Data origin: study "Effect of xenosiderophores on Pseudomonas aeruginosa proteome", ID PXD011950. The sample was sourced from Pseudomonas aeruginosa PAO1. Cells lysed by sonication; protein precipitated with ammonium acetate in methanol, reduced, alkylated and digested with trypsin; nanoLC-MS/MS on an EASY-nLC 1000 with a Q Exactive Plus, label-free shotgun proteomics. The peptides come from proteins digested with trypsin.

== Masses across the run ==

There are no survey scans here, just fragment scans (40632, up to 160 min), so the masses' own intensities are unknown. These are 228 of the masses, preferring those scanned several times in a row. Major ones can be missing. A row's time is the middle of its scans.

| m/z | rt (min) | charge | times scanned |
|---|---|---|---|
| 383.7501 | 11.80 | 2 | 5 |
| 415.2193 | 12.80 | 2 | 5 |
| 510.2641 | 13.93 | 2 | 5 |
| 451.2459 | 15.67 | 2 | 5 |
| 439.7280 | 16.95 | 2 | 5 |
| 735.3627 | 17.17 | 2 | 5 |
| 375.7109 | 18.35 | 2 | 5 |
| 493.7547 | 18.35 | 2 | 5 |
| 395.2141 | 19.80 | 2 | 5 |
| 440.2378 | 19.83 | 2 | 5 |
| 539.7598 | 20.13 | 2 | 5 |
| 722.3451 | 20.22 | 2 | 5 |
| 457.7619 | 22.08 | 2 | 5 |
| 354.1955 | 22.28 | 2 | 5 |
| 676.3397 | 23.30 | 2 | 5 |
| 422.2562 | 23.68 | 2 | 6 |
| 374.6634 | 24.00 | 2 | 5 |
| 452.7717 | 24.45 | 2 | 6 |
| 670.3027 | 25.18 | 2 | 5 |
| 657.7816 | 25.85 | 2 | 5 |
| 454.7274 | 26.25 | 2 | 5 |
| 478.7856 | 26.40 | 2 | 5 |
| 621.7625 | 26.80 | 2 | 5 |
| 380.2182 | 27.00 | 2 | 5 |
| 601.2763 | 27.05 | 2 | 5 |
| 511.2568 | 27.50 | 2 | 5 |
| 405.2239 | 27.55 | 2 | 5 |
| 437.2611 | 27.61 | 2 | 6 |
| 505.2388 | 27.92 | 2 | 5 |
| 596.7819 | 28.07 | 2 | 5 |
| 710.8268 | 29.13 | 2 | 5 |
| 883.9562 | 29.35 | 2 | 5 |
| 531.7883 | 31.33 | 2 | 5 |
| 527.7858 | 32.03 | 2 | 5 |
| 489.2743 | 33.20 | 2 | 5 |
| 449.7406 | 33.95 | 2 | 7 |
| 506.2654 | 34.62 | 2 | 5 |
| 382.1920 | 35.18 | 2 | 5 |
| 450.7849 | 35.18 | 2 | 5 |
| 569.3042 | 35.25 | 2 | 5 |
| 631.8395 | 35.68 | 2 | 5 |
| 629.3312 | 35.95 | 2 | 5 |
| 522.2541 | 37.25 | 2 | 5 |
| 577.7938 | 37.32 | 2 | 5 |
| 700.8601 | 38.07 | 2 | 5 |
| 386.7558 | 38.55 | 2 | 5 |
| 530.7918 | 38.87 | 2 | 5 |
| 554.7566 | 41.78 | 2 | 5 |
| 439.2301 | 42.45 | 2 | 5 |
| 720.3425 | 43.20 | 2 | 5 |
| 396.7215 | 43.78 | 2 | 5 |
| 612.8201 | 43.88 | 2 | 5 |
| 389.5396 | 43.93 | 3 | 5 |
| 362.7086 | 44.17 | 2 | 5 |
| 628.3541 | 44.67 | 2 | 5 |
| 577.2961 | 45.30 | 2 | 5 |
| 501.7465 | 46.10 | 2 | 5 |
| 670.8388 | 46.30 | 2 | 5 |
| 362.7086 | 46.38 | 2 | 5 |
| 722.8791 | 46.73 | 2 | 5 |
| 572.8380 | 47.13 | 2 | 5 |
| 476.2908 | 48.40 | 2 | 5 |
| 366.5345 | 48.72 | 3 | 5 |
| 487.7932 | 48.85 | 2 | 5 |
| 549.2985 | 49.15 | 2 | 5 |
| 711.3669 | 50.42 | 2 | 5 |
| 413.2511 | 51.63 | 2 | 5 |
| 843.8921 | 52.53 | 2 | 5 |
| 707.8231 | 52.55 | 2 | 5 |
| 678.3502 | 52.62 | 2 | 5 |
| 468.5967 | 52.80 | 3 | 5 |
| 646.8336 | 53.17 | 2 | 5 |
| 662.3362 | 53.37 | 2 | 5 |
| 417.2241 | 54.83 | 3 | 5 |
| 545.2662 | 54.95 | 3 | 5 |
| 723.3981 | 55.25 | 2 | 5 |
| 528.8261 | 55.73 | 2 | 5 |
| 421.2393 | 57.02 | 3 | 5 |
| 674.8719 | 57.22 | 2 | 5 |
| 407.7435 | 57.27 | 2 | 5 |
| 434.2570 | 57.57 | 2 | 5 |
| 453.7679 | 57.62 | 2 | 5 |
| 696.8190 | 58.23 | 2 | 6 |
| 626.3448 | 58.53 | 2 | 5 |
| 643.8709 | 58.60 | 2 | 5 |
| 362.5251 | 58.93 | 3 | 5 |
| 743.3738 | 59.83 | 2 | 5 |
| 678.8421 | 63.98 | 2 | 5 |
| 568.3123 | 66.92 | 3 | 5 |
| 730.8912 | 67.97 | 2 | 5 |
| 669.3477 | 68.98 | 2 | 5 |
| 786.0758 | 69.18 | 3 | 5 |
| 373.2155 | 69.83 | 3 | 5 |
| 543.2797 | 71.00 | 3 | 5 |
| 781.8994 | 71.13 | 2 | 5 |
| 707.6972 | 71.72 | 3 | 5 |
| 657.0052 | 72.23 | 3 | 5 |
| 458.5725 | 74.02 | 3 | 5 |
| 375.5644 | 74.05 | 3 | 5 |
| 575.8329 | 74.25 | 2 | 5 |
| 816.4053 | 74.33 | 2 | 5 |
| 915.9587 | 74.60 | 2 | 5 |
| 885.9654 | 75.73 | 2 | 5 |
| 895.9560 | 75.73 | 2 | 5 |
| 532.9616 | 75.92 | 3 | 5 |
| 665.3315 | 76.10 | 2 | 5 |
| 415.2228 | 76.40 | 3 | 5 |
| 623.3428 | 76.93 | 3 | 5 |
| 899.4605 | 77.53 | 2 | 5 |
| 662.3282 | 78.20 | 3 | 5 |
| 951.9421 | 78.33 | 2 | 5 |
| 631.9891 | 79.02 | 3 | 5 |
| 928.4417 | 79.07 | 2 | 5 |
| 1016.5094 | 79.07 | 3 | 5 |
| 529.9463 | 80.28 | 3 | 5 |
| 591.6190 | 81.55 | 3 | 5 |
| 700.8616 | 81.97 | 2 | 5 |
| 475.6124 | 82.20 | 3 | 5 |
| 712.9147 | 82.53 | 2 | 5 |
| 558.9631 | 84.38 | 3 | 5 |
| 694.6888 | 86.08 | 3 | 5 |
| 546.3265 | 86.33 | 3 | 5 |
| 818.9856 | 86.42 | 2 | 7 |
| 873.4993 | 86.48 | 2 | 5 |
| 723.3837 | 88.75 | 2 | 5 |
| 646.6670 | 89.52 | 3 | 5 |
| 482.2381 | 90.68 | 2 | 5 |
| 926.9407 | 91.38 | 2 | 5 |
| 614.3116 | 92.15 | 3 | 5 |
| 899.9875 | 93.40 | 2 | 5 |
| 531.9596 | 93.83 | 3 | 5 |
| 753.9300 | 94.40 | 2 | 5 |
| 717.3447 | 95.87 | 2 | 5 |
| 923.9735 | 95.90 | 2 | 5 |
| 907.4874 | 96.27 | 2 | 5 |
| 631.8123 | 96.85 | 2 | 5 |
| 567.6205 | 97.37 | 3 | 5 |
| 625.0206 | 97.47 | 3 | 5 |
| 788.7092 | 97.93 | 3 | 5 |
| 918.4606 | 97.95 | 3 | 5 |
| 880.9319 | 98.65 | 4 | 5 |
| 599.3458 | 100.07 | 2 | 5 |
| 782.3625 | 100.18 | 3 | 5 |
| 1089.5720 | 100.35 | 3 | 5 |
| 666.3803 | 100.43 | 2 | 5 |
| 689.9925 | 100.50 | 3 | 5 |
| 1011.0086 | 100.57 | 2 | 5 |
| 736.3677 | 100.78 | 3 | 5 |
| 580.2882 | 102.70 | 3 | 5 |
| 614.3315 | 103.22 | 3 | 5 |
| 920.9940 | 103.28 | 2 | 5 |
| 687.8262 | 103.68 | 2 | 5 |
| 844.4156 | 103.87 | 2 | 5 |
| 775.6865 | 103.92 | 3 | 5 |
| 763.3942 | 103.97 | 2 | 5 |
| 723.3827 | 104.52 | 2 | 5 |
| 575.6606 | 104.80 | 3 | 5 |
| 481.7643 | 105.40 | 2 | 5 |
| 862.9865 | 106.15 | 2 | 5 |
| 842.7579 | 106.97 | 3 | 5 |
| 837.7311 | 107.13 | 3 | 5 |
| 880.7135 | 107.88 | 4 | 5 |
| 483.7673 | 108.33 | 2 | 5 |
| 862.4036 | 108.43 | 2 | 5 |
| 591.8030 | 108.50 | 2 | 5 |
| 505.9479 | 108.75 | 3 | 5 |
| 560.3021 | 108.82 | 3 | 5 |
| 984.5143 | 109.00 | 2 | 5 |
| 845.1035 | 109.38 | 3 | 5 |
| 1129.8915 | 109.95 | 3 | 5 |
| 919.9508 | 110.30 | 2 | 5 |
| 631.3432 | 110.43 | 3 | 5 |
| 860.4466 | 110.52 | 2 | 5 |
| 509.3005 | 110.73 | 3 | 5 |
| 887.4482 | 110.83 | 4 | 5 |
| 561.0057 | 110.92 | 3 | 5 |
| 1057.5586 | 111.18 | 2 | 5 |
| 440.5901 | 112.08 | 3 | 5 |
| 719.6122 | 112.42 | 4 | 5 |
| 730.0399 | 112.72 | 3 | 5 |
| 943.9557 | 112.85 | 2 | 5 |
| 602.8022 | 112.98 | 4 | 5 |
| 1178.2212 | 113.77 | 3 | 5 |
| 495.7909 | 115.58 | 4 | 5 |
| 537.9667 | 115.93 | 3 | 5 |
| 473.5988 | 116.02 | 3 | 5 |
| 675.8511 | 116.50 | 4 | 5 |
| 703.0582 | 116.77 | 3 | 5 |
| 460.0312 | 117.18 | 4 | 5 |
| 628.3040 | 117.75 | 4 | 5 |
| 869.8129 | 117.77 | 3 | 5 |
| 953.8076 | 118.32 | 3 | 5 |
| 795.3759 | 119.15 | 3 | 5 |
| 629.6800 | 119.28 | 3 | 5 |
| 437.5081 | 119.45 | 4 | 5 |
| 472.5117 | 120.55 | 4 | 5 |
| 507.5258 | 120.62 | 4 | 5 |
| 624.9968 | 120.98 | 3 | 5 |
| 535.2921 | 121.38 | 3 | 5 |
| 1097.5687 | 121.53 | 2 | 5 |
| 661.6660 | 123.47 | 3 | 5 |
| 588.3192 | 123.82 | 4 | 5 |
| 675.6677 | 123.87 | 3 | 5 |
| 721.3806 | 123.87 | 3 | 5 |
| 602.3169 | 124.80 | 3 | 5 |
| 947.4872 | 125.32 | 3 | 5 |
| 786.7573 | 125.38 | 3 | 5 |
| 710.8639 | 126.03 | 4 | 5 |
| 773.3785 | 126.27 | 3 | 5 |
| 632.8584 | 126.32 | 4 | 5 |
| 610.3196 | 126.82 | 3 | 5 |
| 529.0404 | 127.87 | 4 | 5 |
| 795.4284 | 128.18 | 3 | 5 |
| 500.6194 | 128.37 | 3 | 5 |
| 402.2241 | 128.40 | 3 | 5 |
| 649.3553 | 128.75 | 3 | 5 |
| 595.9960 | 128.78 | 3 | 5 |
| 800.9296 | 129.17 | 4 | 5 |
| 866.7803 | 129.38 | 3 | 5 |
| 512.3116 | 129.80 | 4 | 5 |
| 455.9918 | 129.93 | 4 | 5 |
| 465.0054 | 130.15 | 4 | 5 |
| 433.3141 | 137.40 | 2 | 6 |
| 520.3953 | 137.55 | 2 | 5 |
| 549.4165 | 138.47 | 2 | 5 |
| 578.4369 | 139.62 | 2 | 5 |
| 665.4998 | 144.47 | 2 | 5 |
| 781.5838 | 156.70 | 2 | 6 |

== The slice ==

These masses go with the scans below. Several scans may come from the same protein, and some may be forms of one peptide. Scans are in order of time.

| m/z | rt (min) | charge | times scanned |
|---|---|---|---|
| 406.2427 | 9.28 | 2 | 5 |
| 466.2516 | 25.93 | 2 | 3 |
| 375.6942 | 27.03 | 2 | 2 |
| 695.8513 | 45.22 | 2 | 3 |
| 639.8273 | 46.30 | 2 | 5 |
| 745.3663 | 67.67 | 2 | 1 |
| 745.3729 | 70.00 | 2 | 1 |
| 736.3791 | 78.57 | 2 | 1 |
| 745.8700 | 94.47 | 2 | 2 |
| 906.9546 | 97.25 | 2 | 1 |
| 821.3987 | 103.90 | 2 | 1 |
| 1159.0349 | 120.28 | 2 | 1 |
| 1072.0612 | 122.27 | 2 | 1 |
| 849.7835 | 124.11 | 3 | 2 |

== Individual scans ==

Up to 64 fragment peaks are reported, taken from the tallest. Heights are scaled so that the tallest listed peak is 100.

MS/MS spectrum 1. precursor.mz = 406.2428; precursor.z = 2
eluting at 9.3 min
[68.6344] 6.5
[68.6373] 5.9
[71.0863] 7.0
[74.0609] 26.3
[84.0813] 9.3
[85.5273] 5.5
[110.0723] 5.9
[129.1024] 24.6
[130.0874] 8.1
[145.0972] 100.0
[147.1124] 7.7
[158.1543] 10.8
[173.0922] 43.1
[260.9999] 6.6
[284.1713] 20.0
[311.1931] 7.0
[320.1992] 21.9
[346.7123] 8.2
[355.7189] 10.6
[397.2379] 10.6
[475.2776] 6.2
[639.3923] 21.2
Best match: TAGGLKHK
How sure: very high
Other contenders: none close
Peaks accounted for: 147.11 y1 | 284.17 y2 | 639.39 y6 | 320.20 y6^2 | 355.72 y7^2 | 173.09 b2 | 129.10 y1-18 | 130.09 y1-17 | 74.06 a1 | 145.10 a2 | 397.24 precursor-18^2 | 84.08 imm. K-17 | 110.07 imm. H

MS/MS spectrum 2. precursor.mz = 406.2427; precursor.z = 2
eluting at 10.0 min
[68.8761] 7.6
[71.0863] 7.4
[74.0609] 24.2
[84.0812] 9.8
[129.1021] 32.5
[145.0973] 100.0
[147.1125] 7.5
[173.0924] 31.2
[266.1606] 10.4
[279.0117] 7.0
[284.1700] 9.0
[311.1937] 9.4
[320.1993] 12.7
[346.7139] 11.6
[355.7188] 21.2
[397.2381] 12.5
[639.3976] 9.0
The same precursor as scan 1. Shared peaks include that scan's b2, y1, y2, y6, y6^2 and y7^2.
Best match: TAGGLKHK
How sure: very high
Other contenders: none close
Peaks accounted for: 147.11 y1 | 284.17 y2 | 639.40 y6 | 320.20 y6^2 | 355.72 y7^2 | 173.09 b2 | 129.10 y1-18 | 266.16 y2-18 | 74.06 a1 | 145.10 a2 | 397.24 precursor-18^2 | 84.08 imm. K-17

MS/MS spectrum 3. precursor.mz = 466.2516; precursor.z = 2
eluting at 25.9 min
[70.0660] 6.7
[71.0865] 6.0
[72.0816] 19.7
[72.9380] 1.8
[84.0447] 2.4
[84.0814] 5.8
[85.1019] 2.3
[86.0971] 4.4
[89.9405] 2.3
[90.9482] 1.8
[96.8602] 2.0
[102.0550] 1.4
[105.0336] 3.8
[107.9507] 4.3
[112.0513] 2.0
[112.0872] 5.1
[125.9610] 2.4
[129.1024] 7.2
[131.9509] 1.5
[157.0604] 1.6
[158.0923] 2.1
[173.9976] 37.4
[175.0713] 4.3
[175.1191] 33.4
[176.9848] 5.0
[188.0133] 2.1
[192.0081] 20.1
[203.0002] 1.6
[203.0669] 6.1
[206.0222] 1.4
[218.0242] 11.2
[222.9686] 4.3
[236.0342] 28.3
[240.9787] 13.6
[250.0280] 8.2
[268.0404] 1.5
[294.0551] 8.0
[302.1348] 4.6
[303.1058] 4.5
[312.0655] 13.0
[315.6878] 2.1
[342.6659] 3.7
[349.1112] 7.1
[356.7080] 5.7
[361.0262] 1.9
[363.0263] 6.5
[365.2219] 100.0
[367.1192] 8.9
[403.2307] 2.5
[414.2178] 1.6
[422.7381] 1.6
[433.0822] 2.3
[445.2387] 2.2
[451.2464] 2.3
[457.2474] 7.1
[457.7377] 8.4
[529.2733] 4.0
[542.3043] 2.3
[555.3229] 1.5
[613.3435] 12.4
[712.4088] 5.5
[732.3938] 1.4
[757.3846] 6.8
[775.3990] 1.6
Best match: SDVARVER
How sure: high
Other contenders: none close
Peaks accounted for: 175.12 y1 | 403.23 y3 | 315.69 y5^2 | 365.22 y6^2 | 422.74 y7^2 | 203.07 b2 | 302.13 b3 | 529.27 b5 | 757.38 b7 | 158.09 y1-17 | 542.30 y4-17 | 613.34 y5-17 | 712.41 y6-17 | 356.71 y6-17^2 | 414.22 y7-17^2 | 175.07 a2 | 457.25 precursor-18^2 | 457.74 precursor-17^2 | 72.08 imm. V | 84.04 imm. E-18 | 102.06 imm. E | 112.09 imm. R-17

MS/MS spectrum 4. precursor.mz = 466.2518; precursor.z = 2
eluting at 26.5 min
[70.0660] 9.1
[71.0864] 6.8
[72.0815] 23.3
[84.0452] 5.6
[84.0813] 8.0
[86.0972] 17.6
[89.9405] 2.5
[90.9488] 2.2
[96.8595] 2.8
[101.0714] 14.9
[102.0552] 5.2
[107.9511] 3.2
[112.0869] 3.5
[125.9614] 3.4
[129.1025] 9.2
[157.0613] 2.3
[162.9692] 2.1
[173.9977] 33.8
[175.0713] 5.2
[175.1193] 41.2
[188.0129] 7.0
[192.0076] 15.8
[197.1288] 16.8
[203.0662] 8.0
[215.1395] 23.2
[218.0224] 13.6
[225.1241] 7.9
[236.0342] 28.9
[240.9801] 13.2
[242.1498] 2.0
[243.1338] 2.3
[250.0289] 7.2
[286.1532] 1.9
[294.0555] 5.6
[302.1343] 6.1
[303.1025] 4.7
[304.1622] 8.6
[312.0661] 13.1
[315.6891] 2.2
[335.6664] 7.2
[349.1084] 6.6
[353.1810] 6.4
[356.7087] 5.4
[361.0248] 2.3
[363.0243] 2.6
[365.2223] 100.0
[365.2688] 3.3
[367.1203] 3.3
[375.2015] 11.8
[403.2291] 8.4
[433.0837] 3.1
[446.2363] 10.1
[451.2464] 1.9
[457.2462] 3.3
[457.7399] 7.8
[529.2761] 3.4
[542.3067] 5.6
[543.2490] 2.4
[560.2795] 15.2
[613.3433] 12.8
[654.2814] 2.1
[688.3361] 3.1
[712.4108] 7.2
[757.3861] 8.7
Same precursor as scan 3. Recurring here: scan 3's b2, b3, b5, b7, y1, y3, y5^2 and y6^2.
Best match: SDVARVER
How sure: high
Other contenders: none close
Peaks accounted for: 175.12 y1 | 304.16 y2 | 403.23 y3 | 315.69 y5^2 | 365.22 y6^2 | 203.07 b2 | 302.13 b3 | 529.28 b5 | 757.39 b7 | 286.15 y2-18 | 542.31 y4-17 | 613.34 y5-17 | 712.41 y6-17 | 356.71 y6-17^2 | 175.07 a2 | 457.25 precursor-18^2 | 457.74 precursor-17^2 | 72.08 imm. V | 84.05 imm. E-18 | 102.06 imm. E | 112.09 imm. R-17

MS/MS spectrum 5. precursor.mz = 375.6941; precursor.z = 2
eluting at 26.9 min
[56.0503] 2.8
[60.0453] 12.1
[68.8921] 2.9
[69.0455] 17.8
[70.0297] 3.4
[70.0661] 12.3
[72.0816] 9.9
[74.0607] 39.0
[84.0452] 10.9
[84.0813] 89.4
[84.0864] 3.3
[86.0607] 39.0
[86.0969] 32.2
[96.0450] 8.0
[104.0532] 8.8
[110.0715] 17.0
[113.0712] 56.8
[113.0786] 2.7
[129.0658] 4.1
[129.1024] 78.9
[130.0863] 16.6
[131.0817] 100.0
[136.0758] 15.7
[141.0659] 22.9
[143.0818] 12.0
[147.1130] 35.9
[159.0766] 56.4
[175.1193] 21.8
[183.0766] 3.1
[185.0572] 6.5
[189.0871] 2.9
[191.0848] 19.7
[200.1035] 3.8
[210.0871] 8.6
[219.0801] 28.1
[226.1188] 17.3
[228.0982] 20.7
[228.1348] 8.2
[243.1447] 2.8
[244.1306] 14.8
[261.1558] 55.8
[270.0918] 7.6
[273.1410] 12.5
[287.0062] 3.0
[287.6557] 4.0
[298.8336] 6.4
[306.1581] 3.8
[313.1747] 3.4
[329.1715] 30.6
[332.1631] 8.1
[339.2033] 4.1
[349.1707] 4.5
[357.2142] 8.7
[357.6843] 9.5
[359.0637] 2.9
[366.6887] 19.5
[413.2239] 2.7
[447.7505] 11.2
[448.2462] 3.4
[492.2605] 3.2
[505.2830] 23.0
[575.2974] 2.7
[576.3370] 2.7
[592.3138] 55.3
Best match: GTSMLNK
How sure: moderate
Other contenders: none close
Peaks accounted for: 147.11 y1 | 261.16 y2 | 505.28 y4 | 592.31 y5 | 159.08 b2 | 129.10 y1-18 | 130.09 y1-17 | 243.14 y2-18 | 244.13 y2-17 | 357.21 y3-17 | 287.66 y5-18^2 | 141.07 b2-18 | 228.10 b3-18 | 131.08 a2 | 366.69 precursor-18^2 | 189.09 internal TS | 191.08 internal SM-28 | 219.08 internal SM | 228.13 internal LN | 332.16 internal SML | 60.05 imm. S | 74.06 imm. T | 84.08 imm. K-17 | 86.10 imm. L/I | 104.05 imm. M

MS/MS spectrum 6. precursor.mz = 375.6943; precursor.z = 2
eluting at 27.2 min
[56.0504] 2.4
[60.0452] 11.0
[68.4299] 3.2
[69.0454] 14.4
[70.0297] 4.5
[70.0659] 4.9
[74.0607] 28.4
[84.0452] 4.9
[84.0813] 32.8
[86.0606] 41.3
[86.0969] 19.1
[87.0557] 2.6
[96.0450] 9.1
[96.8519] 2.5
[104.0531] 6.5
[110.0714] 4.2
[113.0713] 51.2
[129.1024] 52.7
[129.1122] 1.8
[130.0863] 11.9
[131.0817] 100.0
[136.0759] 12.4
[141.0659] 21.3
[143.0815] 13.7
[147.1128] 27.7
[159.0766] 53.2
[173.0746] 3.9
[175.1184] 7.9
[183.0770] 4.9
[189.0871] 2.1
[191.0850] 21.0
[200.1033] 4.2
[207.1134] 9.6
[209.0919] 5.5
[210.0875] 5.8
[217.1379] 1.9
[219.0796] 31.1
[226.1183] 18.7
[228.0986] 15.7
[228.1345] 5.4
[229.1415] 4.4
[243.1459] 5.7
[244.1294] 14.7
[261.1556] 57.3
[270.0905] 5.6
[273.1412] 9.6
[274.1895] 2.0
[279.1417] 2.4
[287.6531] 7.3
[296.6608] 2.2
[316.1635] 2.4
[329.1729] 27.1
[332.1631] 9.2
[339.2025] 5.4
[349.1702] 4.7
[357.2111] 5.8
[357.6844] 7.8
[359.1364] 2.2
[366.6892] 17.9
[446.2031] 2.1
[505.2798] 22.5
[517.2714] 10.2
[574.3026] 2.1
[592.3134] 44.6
Best match: GTSMLNK
How sure: low
Other contenders: none close
Peaks accounted for: 147.11 y1 | 261.16 y2 | 505.28 y4 | 592.31 y5 | 296.66 y5^2 | 159.08 b2 | 129.10 y1-18 | 130.09 y1-17 | 243.15 y2-18 | 244.13 y2-17 | 357.21 y3-17 | 574.30 y5-18 | 287.65 y5-18^2 | 141.07 b2-18 | 228.10 b3-18 | 359.14 b4-18 | 131.08 a2 | 366.69 precursor-18^2 | 189.09 internal TS | 191.09 internal SM-28 | 219.08 internal SM | 228.13 internal LN | 332.16 internal SML | 60.05 imm. S | 74.06 imm. T | 84.08 imm. K-17 | 86.10 imm. L/I | 87.06 imm. N | 104.05 imm. M

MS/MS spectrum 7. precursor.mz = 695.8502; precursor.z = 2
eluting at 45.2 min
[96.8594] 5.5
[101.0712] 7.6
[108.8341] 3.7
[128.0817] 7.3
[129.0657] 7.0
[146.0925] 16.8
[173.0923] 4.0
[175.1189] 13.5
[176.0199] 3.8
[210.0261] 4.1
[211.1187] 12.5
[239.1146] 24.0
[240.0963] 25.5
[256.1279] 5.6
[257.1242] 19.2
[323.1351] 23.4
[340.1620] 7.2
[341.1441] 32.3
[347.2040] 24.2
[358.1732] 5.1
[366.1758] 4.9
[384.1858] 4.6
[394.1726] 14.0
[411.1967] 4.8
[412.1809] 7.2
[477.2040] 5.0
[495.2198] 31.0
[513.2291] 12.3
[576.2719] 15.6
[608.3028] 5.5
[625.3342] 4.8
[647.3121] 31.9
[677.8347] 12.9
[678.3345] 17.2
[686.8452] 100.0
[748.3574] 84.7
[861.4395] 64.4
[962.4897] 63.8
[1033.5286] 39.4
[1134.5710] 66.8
Best match: QQTATLTANDATR
How sure: very high
Other contenders: none close
Peaks accounted for: 175.12 y1 | 347.20 y3 | 576.27 y5 | 647.31 y6 | 748.36 y7 | 861.44 y8 | 962.49 y9 | 1033.53 y10 | 1134.57 y11 | 257.12 b2 | 358.17 b3 | 239.11 b2-18 | 240.10 b2-17 | 340.16 b3-18 | 341.14 b3-17 | 411.20 b4-18 | 412.18 b4-17 | 513.23 b5-17 | 625.33 b6-18 | 101.07 a1 | 686.85 precursor-18^2 | 173.09 internal TA

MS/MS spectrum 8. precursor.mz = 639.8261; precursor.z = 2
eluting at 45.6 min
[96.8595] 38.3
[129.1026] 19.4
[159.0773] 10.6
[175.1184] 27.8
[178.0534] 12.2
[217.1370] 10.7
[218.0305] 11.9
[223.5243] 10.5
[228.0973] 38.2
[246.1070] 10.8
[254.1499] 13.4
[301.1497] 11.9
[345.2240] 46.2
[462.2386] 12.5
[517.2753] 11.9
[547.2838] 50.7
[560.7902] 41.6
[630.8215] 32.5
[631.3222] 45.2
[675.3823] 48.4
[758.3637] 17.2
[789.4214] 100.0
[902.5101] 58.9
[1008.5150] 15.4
Best match: GTSMLNKSDVAR
How sure: very high
Other contenders: none close
Peaks accounted for: 175.12 y1 | 345.22 y3 | 547.28 y5 | 675.38 y6 | 789.42 y7 | 902.51 y8 | 517.28 y9^2 | 560.79 y10^2 | 159.08 b2 | 246.11 b3 | 228.10 b3-18 | 630.82 precursor-18^2 | 631.32 precursor-17^2

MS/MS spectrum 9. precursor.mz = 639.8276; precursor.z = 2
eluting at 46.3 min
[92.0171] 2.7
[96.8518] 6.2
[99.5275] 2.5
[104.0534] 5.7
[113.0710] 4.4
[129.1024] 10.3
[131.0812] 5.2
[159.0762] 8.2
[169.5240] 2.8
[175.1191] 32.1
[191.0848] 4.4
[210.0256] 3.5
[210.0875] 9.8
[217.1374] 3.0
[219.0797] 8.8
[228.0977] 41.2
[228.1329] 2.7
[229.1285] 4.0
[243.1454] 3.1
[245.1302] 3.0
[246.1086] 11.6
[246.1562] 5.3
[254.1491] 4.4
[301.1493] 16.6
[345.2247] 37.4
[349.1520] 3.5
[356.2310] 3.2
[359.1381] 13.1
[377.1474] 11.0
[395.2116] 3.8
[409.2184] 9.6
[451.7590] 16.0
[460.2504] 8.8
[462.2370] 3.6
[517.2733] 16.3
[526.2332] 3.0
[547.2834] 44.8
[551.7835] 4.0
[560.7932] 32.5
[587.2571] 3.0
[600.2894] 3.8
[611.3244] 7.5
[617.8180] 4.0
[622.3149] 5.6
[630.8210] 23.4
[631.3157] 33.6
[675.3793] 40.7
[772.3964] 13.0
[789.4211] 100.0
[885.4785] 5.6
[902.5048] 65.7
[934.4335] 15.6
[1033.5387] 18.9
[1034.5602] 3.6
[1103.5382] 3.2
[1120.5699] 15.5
Same precursor as scan 8. The peaks in common include scan 8's y1, y3, y5, y6, y7, y8, y9^2 and y10^2.
Best match: GTSMLNKSDVAR
How sure: very high
Other contenders: none close
Peaks accounted for: 175.12 y1 | 246.16 y2 | 345.22 y3 | 460.25 y4 | 547.28 y5 | 675.38 y6 | 789.42 y7 | 395.21 y7^2 | 902.50 y8 | 451.76 y8^2 | 1033.54 y9 | 517.27 y9^2 | 1120.57 y10 | 560.79 y10^2 | 159.08 b2 | 246.11 b3 | 377.15 b4 | 934.43 b9 | 229.13 y2-17 | 772.40 y7-17 | 885.48 y8-17 | 551.78 y10-18^2 | 228.10 b3-18 | 359.14 b4-18 | 131.08 a2 | 349.15 a4 | 630.82 precursor-18^2 | 631.32 precursor-17^2 | 191.08 internal SM-28 | 217.14 internal ML-28 | 219.08 internal SM | 228.13 internal LN | 243.15 internal NK | 245.13 internal ML | 356.23 internal LNK | 104.05 imm. M

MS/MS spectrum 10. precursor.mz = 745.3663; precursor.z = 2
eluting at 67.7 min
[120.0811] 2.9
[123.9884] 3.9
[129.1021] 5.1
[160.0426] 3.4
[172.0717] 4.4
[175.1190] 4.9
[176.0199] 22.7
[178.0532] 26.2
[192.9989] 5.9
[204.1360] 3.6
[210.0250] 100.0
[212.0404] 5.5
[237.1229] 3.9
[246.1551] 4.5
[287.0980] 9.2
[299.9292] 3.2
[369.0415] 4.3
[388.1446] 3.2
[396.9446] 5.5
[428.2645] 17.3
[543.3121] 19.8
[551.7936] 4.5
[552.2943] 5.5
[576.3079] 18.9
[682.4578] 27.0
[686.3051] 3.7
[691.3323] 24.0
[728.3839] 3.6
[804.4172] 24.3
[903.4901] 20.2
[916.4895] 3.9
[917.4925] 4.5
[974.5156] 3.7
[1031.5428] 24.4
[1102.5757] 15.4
Best match: NGDTAGAVLN(deam)GGSLSR
How sure: very high
Other contenders: none close
Peaks accounted for: 175.12 y1 | 576.31 y6 | 691.33 y7 | 804.42 y8 | 903.49 y9 | 974.52 y10 | 1031.54 y11 | 1102.58 y12 | 551.79 y12^2 | 172.07 b2 | 287.10 b3 | 388.14 b4 | 686.31 b8 | 552.29 y12^2 isotope

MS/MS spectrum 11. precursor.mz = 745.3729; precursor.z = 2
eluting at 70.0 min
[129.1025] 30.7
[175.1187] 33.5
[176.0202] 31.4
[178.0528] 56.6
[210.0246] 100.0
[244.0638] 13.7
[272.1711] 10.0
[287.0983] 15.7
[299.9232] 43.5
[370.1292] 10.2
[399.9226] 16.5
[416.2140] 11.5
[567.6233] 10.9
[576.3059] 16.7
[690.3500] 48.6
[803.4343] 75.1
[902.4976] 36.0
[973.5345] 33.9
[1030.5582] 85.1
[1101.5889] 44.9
Best match: NGDTAGAVLNGGSLSR via the M+1 peak
How sure: very high
Other contenders: none close
Peaks accounted for: 175.12 y1 | 576.31 y6 | 690.35 y7 | 803.43 y8 | 902.50 y9 | 973.53 y10 | 1030.56 y11 | 1101.59 y12 | 287.10 b3 | 370.13 b4-18

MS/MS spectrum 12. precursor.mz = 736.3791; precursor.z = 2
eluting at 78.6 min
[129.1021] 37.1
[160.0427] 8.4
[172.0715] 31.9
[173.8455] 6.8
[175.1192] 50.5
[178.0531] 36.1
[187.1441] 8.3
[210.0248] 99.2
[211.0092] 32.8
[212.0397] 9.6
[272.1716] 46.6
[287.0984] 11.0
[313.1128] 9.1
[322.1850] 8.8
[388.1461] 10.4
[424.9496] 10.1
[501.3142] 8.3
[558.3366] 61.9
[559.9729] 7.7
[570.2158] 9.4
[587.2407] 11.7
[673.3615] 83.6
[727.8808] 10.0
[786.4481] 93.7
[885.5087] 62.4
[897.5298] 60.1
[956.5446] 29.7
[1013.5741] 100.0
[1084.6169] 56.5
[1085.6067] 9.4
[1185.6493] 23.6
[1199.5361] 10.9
Best match: NGDTAGAVLN(deam)GGGLVR
How sure: very high
Other contenders: none close
Peaks accounted for: 175.12 y1 | 501.31 y5 | 558.34 y6 | 673.36 y7 | 786.45 y8 | 885.51 y9 | 956.54 y10 | 1013.57 y11 | 1084.62 y12 | 1185.65 y13 | 172.07 b2 | 287.10 b3 | 388.15 b4 | 587.24 b7 | 570.22 b7-17

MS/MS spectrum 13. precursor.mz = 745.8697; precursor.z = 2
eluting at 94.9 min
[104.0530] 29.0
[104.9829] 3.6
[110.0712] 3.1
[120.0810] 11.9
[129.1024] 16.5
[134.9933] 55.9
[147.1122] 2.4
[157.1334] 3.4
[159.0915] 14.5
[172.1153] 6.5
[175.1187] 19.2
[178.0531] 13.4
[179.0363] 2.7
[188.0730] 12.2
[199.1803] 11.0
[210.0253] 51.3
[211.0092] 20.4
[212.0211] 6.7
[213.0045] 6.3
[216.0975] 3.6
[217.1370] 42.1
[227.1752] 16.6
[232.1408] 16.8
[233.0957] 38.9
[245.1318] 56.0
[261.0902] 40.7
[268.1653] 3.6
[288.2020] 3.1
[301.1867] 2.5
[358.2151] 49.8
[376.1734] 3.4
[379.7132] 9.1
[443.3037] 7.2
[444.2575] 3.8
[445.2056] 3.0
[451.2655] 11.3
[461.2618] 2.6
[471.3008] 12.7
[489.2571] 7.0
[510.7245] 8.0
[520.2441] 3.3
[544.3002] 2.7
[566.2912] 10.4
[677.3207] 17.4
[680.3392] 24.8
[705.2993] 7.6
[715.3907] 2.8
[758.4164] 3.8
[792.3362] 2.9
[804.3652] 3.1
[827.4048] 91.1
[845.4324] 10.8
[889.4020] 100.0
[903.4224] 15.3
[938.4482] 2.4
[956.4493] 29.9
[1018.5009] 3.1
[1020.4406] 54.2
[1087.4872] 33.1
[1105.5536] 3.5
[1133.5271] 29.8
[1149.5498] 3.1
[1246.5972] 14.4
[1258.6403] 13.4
Best match: MILIMPDNSTAER
How sure: very high
Other contenders: none close
Peaks accounted for: 175.12 y1 | 677.32 y6 | 792.34 y7 | 889.40 y8 | 445.21 y8^2 | 1020.44 y9 | 510.72 y9^2 | 1133.53 y10 | 1246.60 y11 | 245.13 b2 | 358.22 b3 | 471.30 b4 | 217.14 a2 | 443.30 a4 | 199.18 internal IL-28 | 227.18 internal IL | 104.05 imm. M

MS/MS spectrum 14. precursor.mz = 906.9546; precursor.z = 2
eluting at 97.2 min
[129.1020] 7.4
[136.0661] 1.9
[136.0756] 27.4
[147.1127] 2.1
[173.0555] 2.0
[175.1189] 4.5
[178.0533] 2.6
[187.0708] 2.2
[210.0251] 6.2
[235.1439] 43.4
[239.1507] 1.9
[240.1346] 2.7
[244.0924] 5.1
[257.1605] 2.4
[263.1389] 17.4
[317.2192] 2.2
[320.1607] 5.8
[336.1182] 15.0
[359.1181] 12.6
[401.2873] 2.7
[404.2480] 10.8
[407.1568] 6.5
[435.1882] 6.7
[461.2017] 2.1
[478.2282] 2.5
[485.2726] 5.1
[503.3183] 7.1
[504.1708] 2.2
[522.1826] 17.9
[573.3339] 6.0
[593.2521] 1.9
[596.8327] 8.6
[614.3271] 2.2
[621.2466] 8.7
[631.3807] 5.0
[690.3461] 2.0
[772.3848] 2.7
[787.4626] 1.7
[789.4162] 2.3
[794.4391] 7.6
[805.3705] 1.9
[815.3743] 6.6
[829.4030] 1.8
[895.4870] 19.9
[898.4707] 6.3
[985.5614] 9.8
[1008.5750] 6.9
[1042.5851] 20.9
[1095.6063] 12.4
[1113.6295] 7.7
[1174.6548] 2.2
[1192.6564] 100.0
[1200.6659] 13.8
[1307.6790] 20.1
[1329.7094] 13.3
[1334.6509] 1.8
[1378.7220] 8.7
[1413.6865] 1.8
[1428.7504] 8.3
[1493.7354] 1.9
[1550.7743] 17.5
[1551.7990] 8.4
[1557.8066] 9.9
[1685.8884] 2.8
Best match: VYGDADPSLTYQVSGLK
How sure: very high
Other contenders: none close
Peaks accounted for: 147.11 y1 | 317.22 y3 | 404.25 y4 | 503.32 y5 | 631.38 y6 | 794.44 y7 | 895.49 y8 | 1008.58 y9 | 1095.61 y10 | 1192.66 y11 | 596.83 y11^2 | 1307.68 y12 | 1378.72 y13 | 1493.74 y14 | 1550.77 y15 | 263.14 b2 | 320.16 b3 | 435.19 b4 | 621.25 b6 | 129.10 y1-18 | 1174.65 y11-18 | 235.14 a2 | 593.25 a6 | 173.06 internal GD | 187.07 internal DA | 244.09 internal GDA | 336.12 internal YGD | 359.12 internal GDAD | 407.16 internal YGDA | 478.23 internal YQVS | 690.35 internal PSLTYQ | 136.08 imm. Y
Probably co-isolated: KQEVESAGPTTIGDLIR (2+), giving 175.12 y1 | 257.16 b2 | 401.29 y3 | 485.27 b4 | 573.33 y5 | 772.38 b7 | 787.46 y7 | 829.40 b8 | 985.56 y9 | 1042.59 y10 | 1113.63 y11 | 1413.69 b14 | 1557.81 y15

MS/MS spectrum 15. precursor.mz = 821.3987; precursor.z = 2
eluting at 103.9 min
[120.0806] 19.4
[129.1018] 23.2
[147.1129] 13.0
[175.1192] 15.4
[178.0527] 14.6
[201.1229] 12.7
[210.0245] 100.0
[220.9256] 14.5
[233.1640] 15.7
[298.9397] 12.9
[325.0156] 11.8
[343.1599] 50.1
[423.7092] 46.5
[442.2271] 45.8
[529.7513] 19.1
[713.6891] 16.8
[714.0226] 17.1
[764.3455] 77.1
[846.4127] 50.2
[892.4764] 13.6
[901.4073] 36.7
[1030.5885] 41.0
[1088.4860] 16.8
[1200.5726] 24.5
Best match: DLNVLWHPC(cam)TQMK
How sure: high
Other contenders: none close
Peaks accounted for: 147.11 y1 | 764.35 y6 | 901.41 y7 | 1200.57 y9 | 343.16 b3 | 442.23 b4 | 129.10 y1-18 | 201.12 a2

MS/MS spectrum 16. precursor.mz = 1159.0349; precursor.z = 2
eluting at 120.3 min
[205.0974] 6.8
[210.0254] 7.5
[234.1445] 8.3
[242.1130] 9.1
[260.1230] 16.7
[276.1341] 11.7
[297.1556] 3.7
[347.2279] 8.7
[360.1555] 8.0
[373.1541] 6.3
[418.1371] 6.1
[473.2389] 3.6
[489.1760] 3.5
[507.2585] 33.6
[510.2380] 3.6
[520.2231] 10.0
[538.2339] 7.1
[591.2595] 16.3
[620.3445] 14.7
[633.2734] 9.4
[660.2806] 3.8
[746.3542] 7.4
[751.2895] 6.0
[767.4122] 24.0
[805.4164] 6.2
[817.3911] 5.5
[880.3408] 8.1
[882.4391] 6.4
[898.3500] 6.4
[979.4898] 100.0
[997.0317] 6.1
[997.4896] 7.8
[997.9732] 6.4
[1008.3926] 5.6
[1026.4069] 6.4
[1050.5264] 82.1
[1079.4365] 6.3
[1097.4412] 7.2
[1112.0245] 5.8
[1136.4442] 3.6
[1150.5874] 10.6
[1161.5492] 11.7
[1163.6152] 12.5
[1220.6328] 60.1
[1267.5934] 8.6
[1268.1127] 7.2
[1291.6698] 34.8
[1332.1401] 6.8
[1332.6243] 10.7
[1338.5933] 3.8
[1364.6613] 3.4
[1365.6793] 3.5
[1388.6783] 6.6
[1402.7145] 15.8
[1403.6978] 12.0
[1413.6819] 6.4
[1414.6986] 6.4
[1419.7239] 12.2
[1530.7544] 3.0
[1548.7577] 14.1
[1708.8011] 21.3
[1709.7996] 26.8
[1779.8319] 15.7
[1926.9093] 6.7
Best match: TGTMFAC(cam)EQAGIAPDFLC(cam)LSK
How sure: very high
Other contenders: none close
Peaks accounted for: 234.14 y2 | 347.23 y3 | 507.26 y4 | 620.34 y5 | 767.41 y6 | 882.44 y7 | 979.49 y8 | 1050.53 y9 | 1163.62 y10 | 1220.63 y11 | 1291.67 y12 | 1419.72 y13 | 1548.76 y14 | 1708.80 y15 | 1779.83 y16 | 1926.91 y17 | 260.12 b3 | 538.23 b5 | 898.35 b8 | 1026.41 b9 | 1097.44 b10 | 1338.59 b13 | 1402.71 y13-17 | 1530.75 y14-18 | 242.11 b3-18 | 373.15 b4-18 | 520.22 b5-18 | 591.26 b6-18 | 751.29 b7-18 | 880.34 b8-18 | 1008.39 b9-18 | 1079.44 b10-18 | 1136.44 b11-18 | 510.24 a5 | 360.16 internal PDF | 418.14 internal C(cam)EQ | 473.24 internal PDFL | 489.18 internal AC(cam)EQ | 633.27 internal PDFLC(cam) | 746.35 internal PDFLC(cam)L | 1709.80 y15 isotope

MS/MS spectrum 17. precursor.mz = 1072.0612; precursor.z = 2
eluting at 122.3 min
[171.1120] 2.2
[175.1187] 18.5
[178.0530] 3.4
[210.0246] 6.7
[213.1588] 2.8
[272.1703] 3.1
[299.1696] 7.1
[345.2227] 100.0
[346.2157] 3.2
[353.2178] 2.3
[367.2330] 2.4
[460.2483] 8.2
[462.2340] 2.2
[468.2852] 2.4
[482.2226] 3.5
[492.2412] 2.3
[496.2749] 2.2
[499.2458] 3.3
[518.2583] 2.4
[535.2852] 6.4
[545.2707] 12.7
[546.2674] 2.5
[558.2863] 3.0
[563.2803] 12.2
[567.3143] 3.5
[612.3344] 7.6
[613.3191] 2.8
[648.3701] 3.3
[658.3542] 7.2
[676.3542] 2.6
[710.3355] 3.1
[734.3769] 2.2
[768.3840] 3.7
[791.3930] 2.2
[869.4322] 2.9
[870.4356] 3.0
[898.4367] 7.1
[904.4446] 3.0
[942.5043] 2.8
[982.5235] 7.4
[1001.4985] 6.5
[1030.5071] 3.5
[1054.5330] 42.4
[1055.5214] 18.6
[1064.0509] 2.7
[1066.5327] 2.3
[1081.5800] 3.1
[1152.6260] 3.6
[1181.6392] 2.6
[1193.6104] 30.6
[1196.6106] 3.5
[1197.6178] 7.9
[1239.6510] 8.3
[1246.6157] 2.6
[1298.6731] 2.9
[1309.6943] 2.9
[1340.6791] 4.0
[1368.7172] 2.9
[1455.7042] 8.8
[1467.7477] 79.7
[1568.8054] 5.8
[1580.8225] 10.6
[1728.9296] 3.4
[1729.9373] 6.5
Best match: ALTGGYLPMSAVLTTETVYR
How sure: moderate
Other contenders: ALTGGYLPMSAVLTSETIYR - very low
The evidence is split between these peptides.
Peaks accounted for (best match): 175.12 y1 | 768.38 y6 | 869.43 y7 | 982.52 y8 | 1081.58 y9 | 1152.63 y10 | 1239.65 y11 | 1467.75 y13 | 734.38 y13^2 | 1580.82 y14 | 563.28 b6 | 676.35 b7 | 904.44 b9 | 545.27 b6-18 | 658.35 b7-18 | 535.29 a6 | 648.37 a7 | 870.44 y7 isotope

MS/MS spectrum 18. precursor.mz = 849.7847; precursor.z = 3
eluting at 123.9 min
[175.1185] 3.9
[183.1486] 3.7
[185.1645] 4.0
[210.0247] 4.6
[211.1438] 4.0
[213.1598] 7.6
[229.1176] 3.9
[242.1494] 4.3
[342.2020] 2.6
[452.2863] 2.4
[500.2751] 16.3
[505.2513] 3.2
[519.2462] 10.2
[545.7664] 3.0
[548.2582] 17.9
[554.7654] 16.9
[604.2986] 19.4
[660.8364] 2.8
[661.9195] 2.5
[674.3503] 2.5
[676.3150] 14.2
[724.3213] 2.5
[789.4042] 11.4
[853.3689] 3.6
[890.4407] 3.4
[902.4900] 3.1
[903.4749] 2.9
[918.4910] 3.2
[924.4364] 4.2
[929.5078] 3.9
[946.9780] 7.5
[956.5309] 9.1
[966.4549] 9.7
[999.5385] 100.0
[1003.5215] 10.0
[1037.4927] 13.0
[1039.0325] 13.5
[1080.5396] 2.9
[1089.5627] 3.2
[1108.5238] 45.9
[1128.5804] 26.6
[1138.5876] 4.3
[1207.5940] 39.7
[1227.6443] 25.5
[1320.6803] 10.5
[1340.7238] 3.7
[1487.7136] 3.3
Best match: TLAEGHDEIAAVIVEPLIQGAGGMR
How sure: high
Other contenders: none close
Peaks accounted for: 175.12 y1 | 548.26 y6 | 676.32 y7 | 789.40 y8 | 902.49 y9 | 999.54 y10 | 500.28 y10^2 | 1128.58 y11 | 1227.64 y12 | 1340.72 y13 | 724.32 b7 | 853.37 b8 | 966.45 b9 | 1037.49 b10 | 519.25 b10^2 | 1108.52 b11 | 554.77 b11^2 | 1207.59 b12 | 604.30 b12^2 | 1320.68 b13 | 660.84 b13^2 | 545.77 b11-18^2 | 183.15 internal PL-28 | 185.16 internal VI-28 | 211.14 internal PL | 213.16 internal VI | 229.12 internal VE | 242.15 internal IQ | 342.20 internal IVE | 452.29 internal PLIQ

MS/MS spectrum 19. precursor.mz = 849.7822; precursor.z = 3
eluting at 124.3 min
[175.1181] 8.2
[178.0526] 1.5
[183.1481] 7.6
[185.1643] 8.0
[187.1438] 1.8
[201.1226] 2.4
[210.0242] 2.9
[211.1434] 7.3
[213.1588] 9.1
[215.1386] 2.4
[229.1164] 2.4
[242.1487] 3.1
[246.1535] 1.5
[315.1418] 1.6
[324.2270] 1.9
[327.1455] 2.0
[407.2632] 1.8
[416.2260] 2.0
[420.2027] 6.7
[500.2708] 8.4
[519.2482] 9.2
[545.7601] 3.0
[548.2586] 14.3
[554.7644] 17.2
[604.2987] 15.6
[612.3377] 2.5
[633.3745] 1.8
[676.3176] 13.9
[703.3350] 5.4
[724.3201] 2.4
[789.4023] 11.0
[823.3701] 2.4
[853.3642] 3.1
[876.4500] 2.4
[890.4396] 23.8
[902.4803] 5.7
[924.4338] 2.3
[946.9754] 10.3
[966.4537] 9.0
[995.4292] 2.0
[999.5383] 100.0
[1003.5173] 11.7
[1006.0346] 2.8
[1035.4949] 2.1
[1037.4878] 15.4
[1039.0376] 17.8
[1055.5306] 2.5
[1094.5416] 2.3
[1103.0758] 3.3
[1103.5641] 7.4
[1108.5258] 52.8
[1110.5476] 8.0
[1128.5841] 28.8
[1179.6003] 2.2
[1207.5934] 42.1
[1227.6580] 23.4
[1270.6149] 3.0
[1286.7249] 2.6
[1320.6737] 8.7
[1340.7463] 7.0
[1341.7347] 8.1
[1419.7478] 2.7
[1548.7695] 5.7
The same precursor as scan 18 and at about the same time. The peaks in common include that scan's y7, y8, y9, y10, y10^2, y11, y12 and y13.
Best match: TLAEGHDEIAAVIVEPLIQGAGGMR
How sure: very high
Other contenders: none close
Peaks accounted for: 175.12 y1 | 420.20 y4 | 548.26 y6 | 676.32 y7 | 789.40 y8 | 902.48 y9 | 999.54 y10 | 500.27 y10^2 | 1128.58 y11 | 1227.66 y12 | 1340.75 y13 | 215.14 b2 | 724.32 b7 | 853.36 b8 | 966.45 b9 | 1037.49 b10 | 519.25 b10^2 | 1108.53 b11 | 554.76 b11^2 | 1207.59 b12 | 604.30 b12^2 | 1320.67 b13 | 1419.75 b14 | 1548.77 b15 | 545.76 b11-18^2 | 187.14 a2 | 1179.60 a12 | 183.15 internal PL-28 | 185.16 internal VI-28 | 201.12 internal VE-28 | 211.14 internal PL | 213.16 internal VI | 229.12 internal VE | 242.15 internal IQ | 324.23 internal PLI

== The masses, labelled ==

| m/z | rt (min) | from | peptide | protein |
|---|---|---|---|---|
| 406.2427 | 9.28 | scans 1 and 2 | TAGGLKHK | rpmI |
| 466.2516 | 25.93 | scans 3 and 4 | SDVARVER | rpmI |
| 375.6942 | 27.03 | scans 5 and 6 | GTSMLNK (uncertain) | rpmI, if the peptide is right |
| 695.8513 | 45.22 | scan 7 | QQTATLTANDATR | Filamentous haemagglutinin FhaB/tRNA nuclease CdiA-like TPS domain-containing protein (Q9HVG6) |
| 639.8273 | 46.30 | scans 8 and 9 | GTSMLNKSDVAR | rpmI |
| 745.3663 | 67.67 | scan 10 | NGDTAGAVLN(deam)GGSLSR | Filamentous haemagglutinin FhaB/tRNA nuclease CdiA-like TPS domain-containing protein (Q9HVG6) |
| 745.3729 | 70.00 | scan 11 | NGDTAGAVLNGGSLSR via the M+1 peak | Filamentous haemagglutinin FhaB/tRNA nuclease CdiA-like TPS domain-containing protein (Q9HVG6) |
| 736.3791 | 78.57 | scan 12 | NGDTAGAVLN(deam)GGGLVR | Filamentous haemagglutinin FhaB/tRNA nuclease CdiA-like TPS domain-containing protein (Q9HVG6) |
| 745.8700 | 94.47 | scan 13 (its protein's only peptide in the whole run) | MILIMPDNSTAER | cysM (rests on one peptide) |
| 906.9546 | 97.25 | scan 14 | VYGDADPSLTYQVSGLK | Filamentous haemagglutinin FhaB/tRNA nuclease CdiA-like TPS domain-containing protein (Q9HVG6) |
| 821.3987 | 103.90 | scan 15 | DLNVLWHPC(cam)TQMK | bioA |
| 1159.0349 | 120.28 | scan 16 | TGTMFAC(cam)EQAGIAPDFLC(cam)LSK | bioA |
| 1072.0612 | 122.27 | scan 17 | ALTGGYLPMSAVLTTETVYR (uncertain) | - |
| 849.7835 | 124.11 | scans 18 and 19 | TLAEGHDEIAAVIVEPLIQGAGGMR | bioA |

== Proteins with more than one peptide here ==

- Scans 1, 2, 3, 4, 8 and 9: 3 peptides of Large ribosomal subunit protein bL35 (rpmI, Q9I0A1). These scans cover residues 17-24 and 45-59 of its 64 residues. Scans 5 and 6 may belong here too.
- Scans 7, 10, 11, 12 and 14: 4 peptides of Filamentous haemagglutinin FhaB/tRNA nuclease CdiA-like TPS domain-containing protein (PA4625, Q9HVG6). These scans cover residues 820-832, 1100-1115, 1164-1180 and 1261-1276 of its 2154 residues.
- Scans 15, 16, 18 and 19: 3 peptides of Adenosylmethionine-8-amino-7-oxononanoate aminotransferase (bioA, Q9I693). These scans cover residues 11-23, 207-231 and 264-284 of its 467 residues.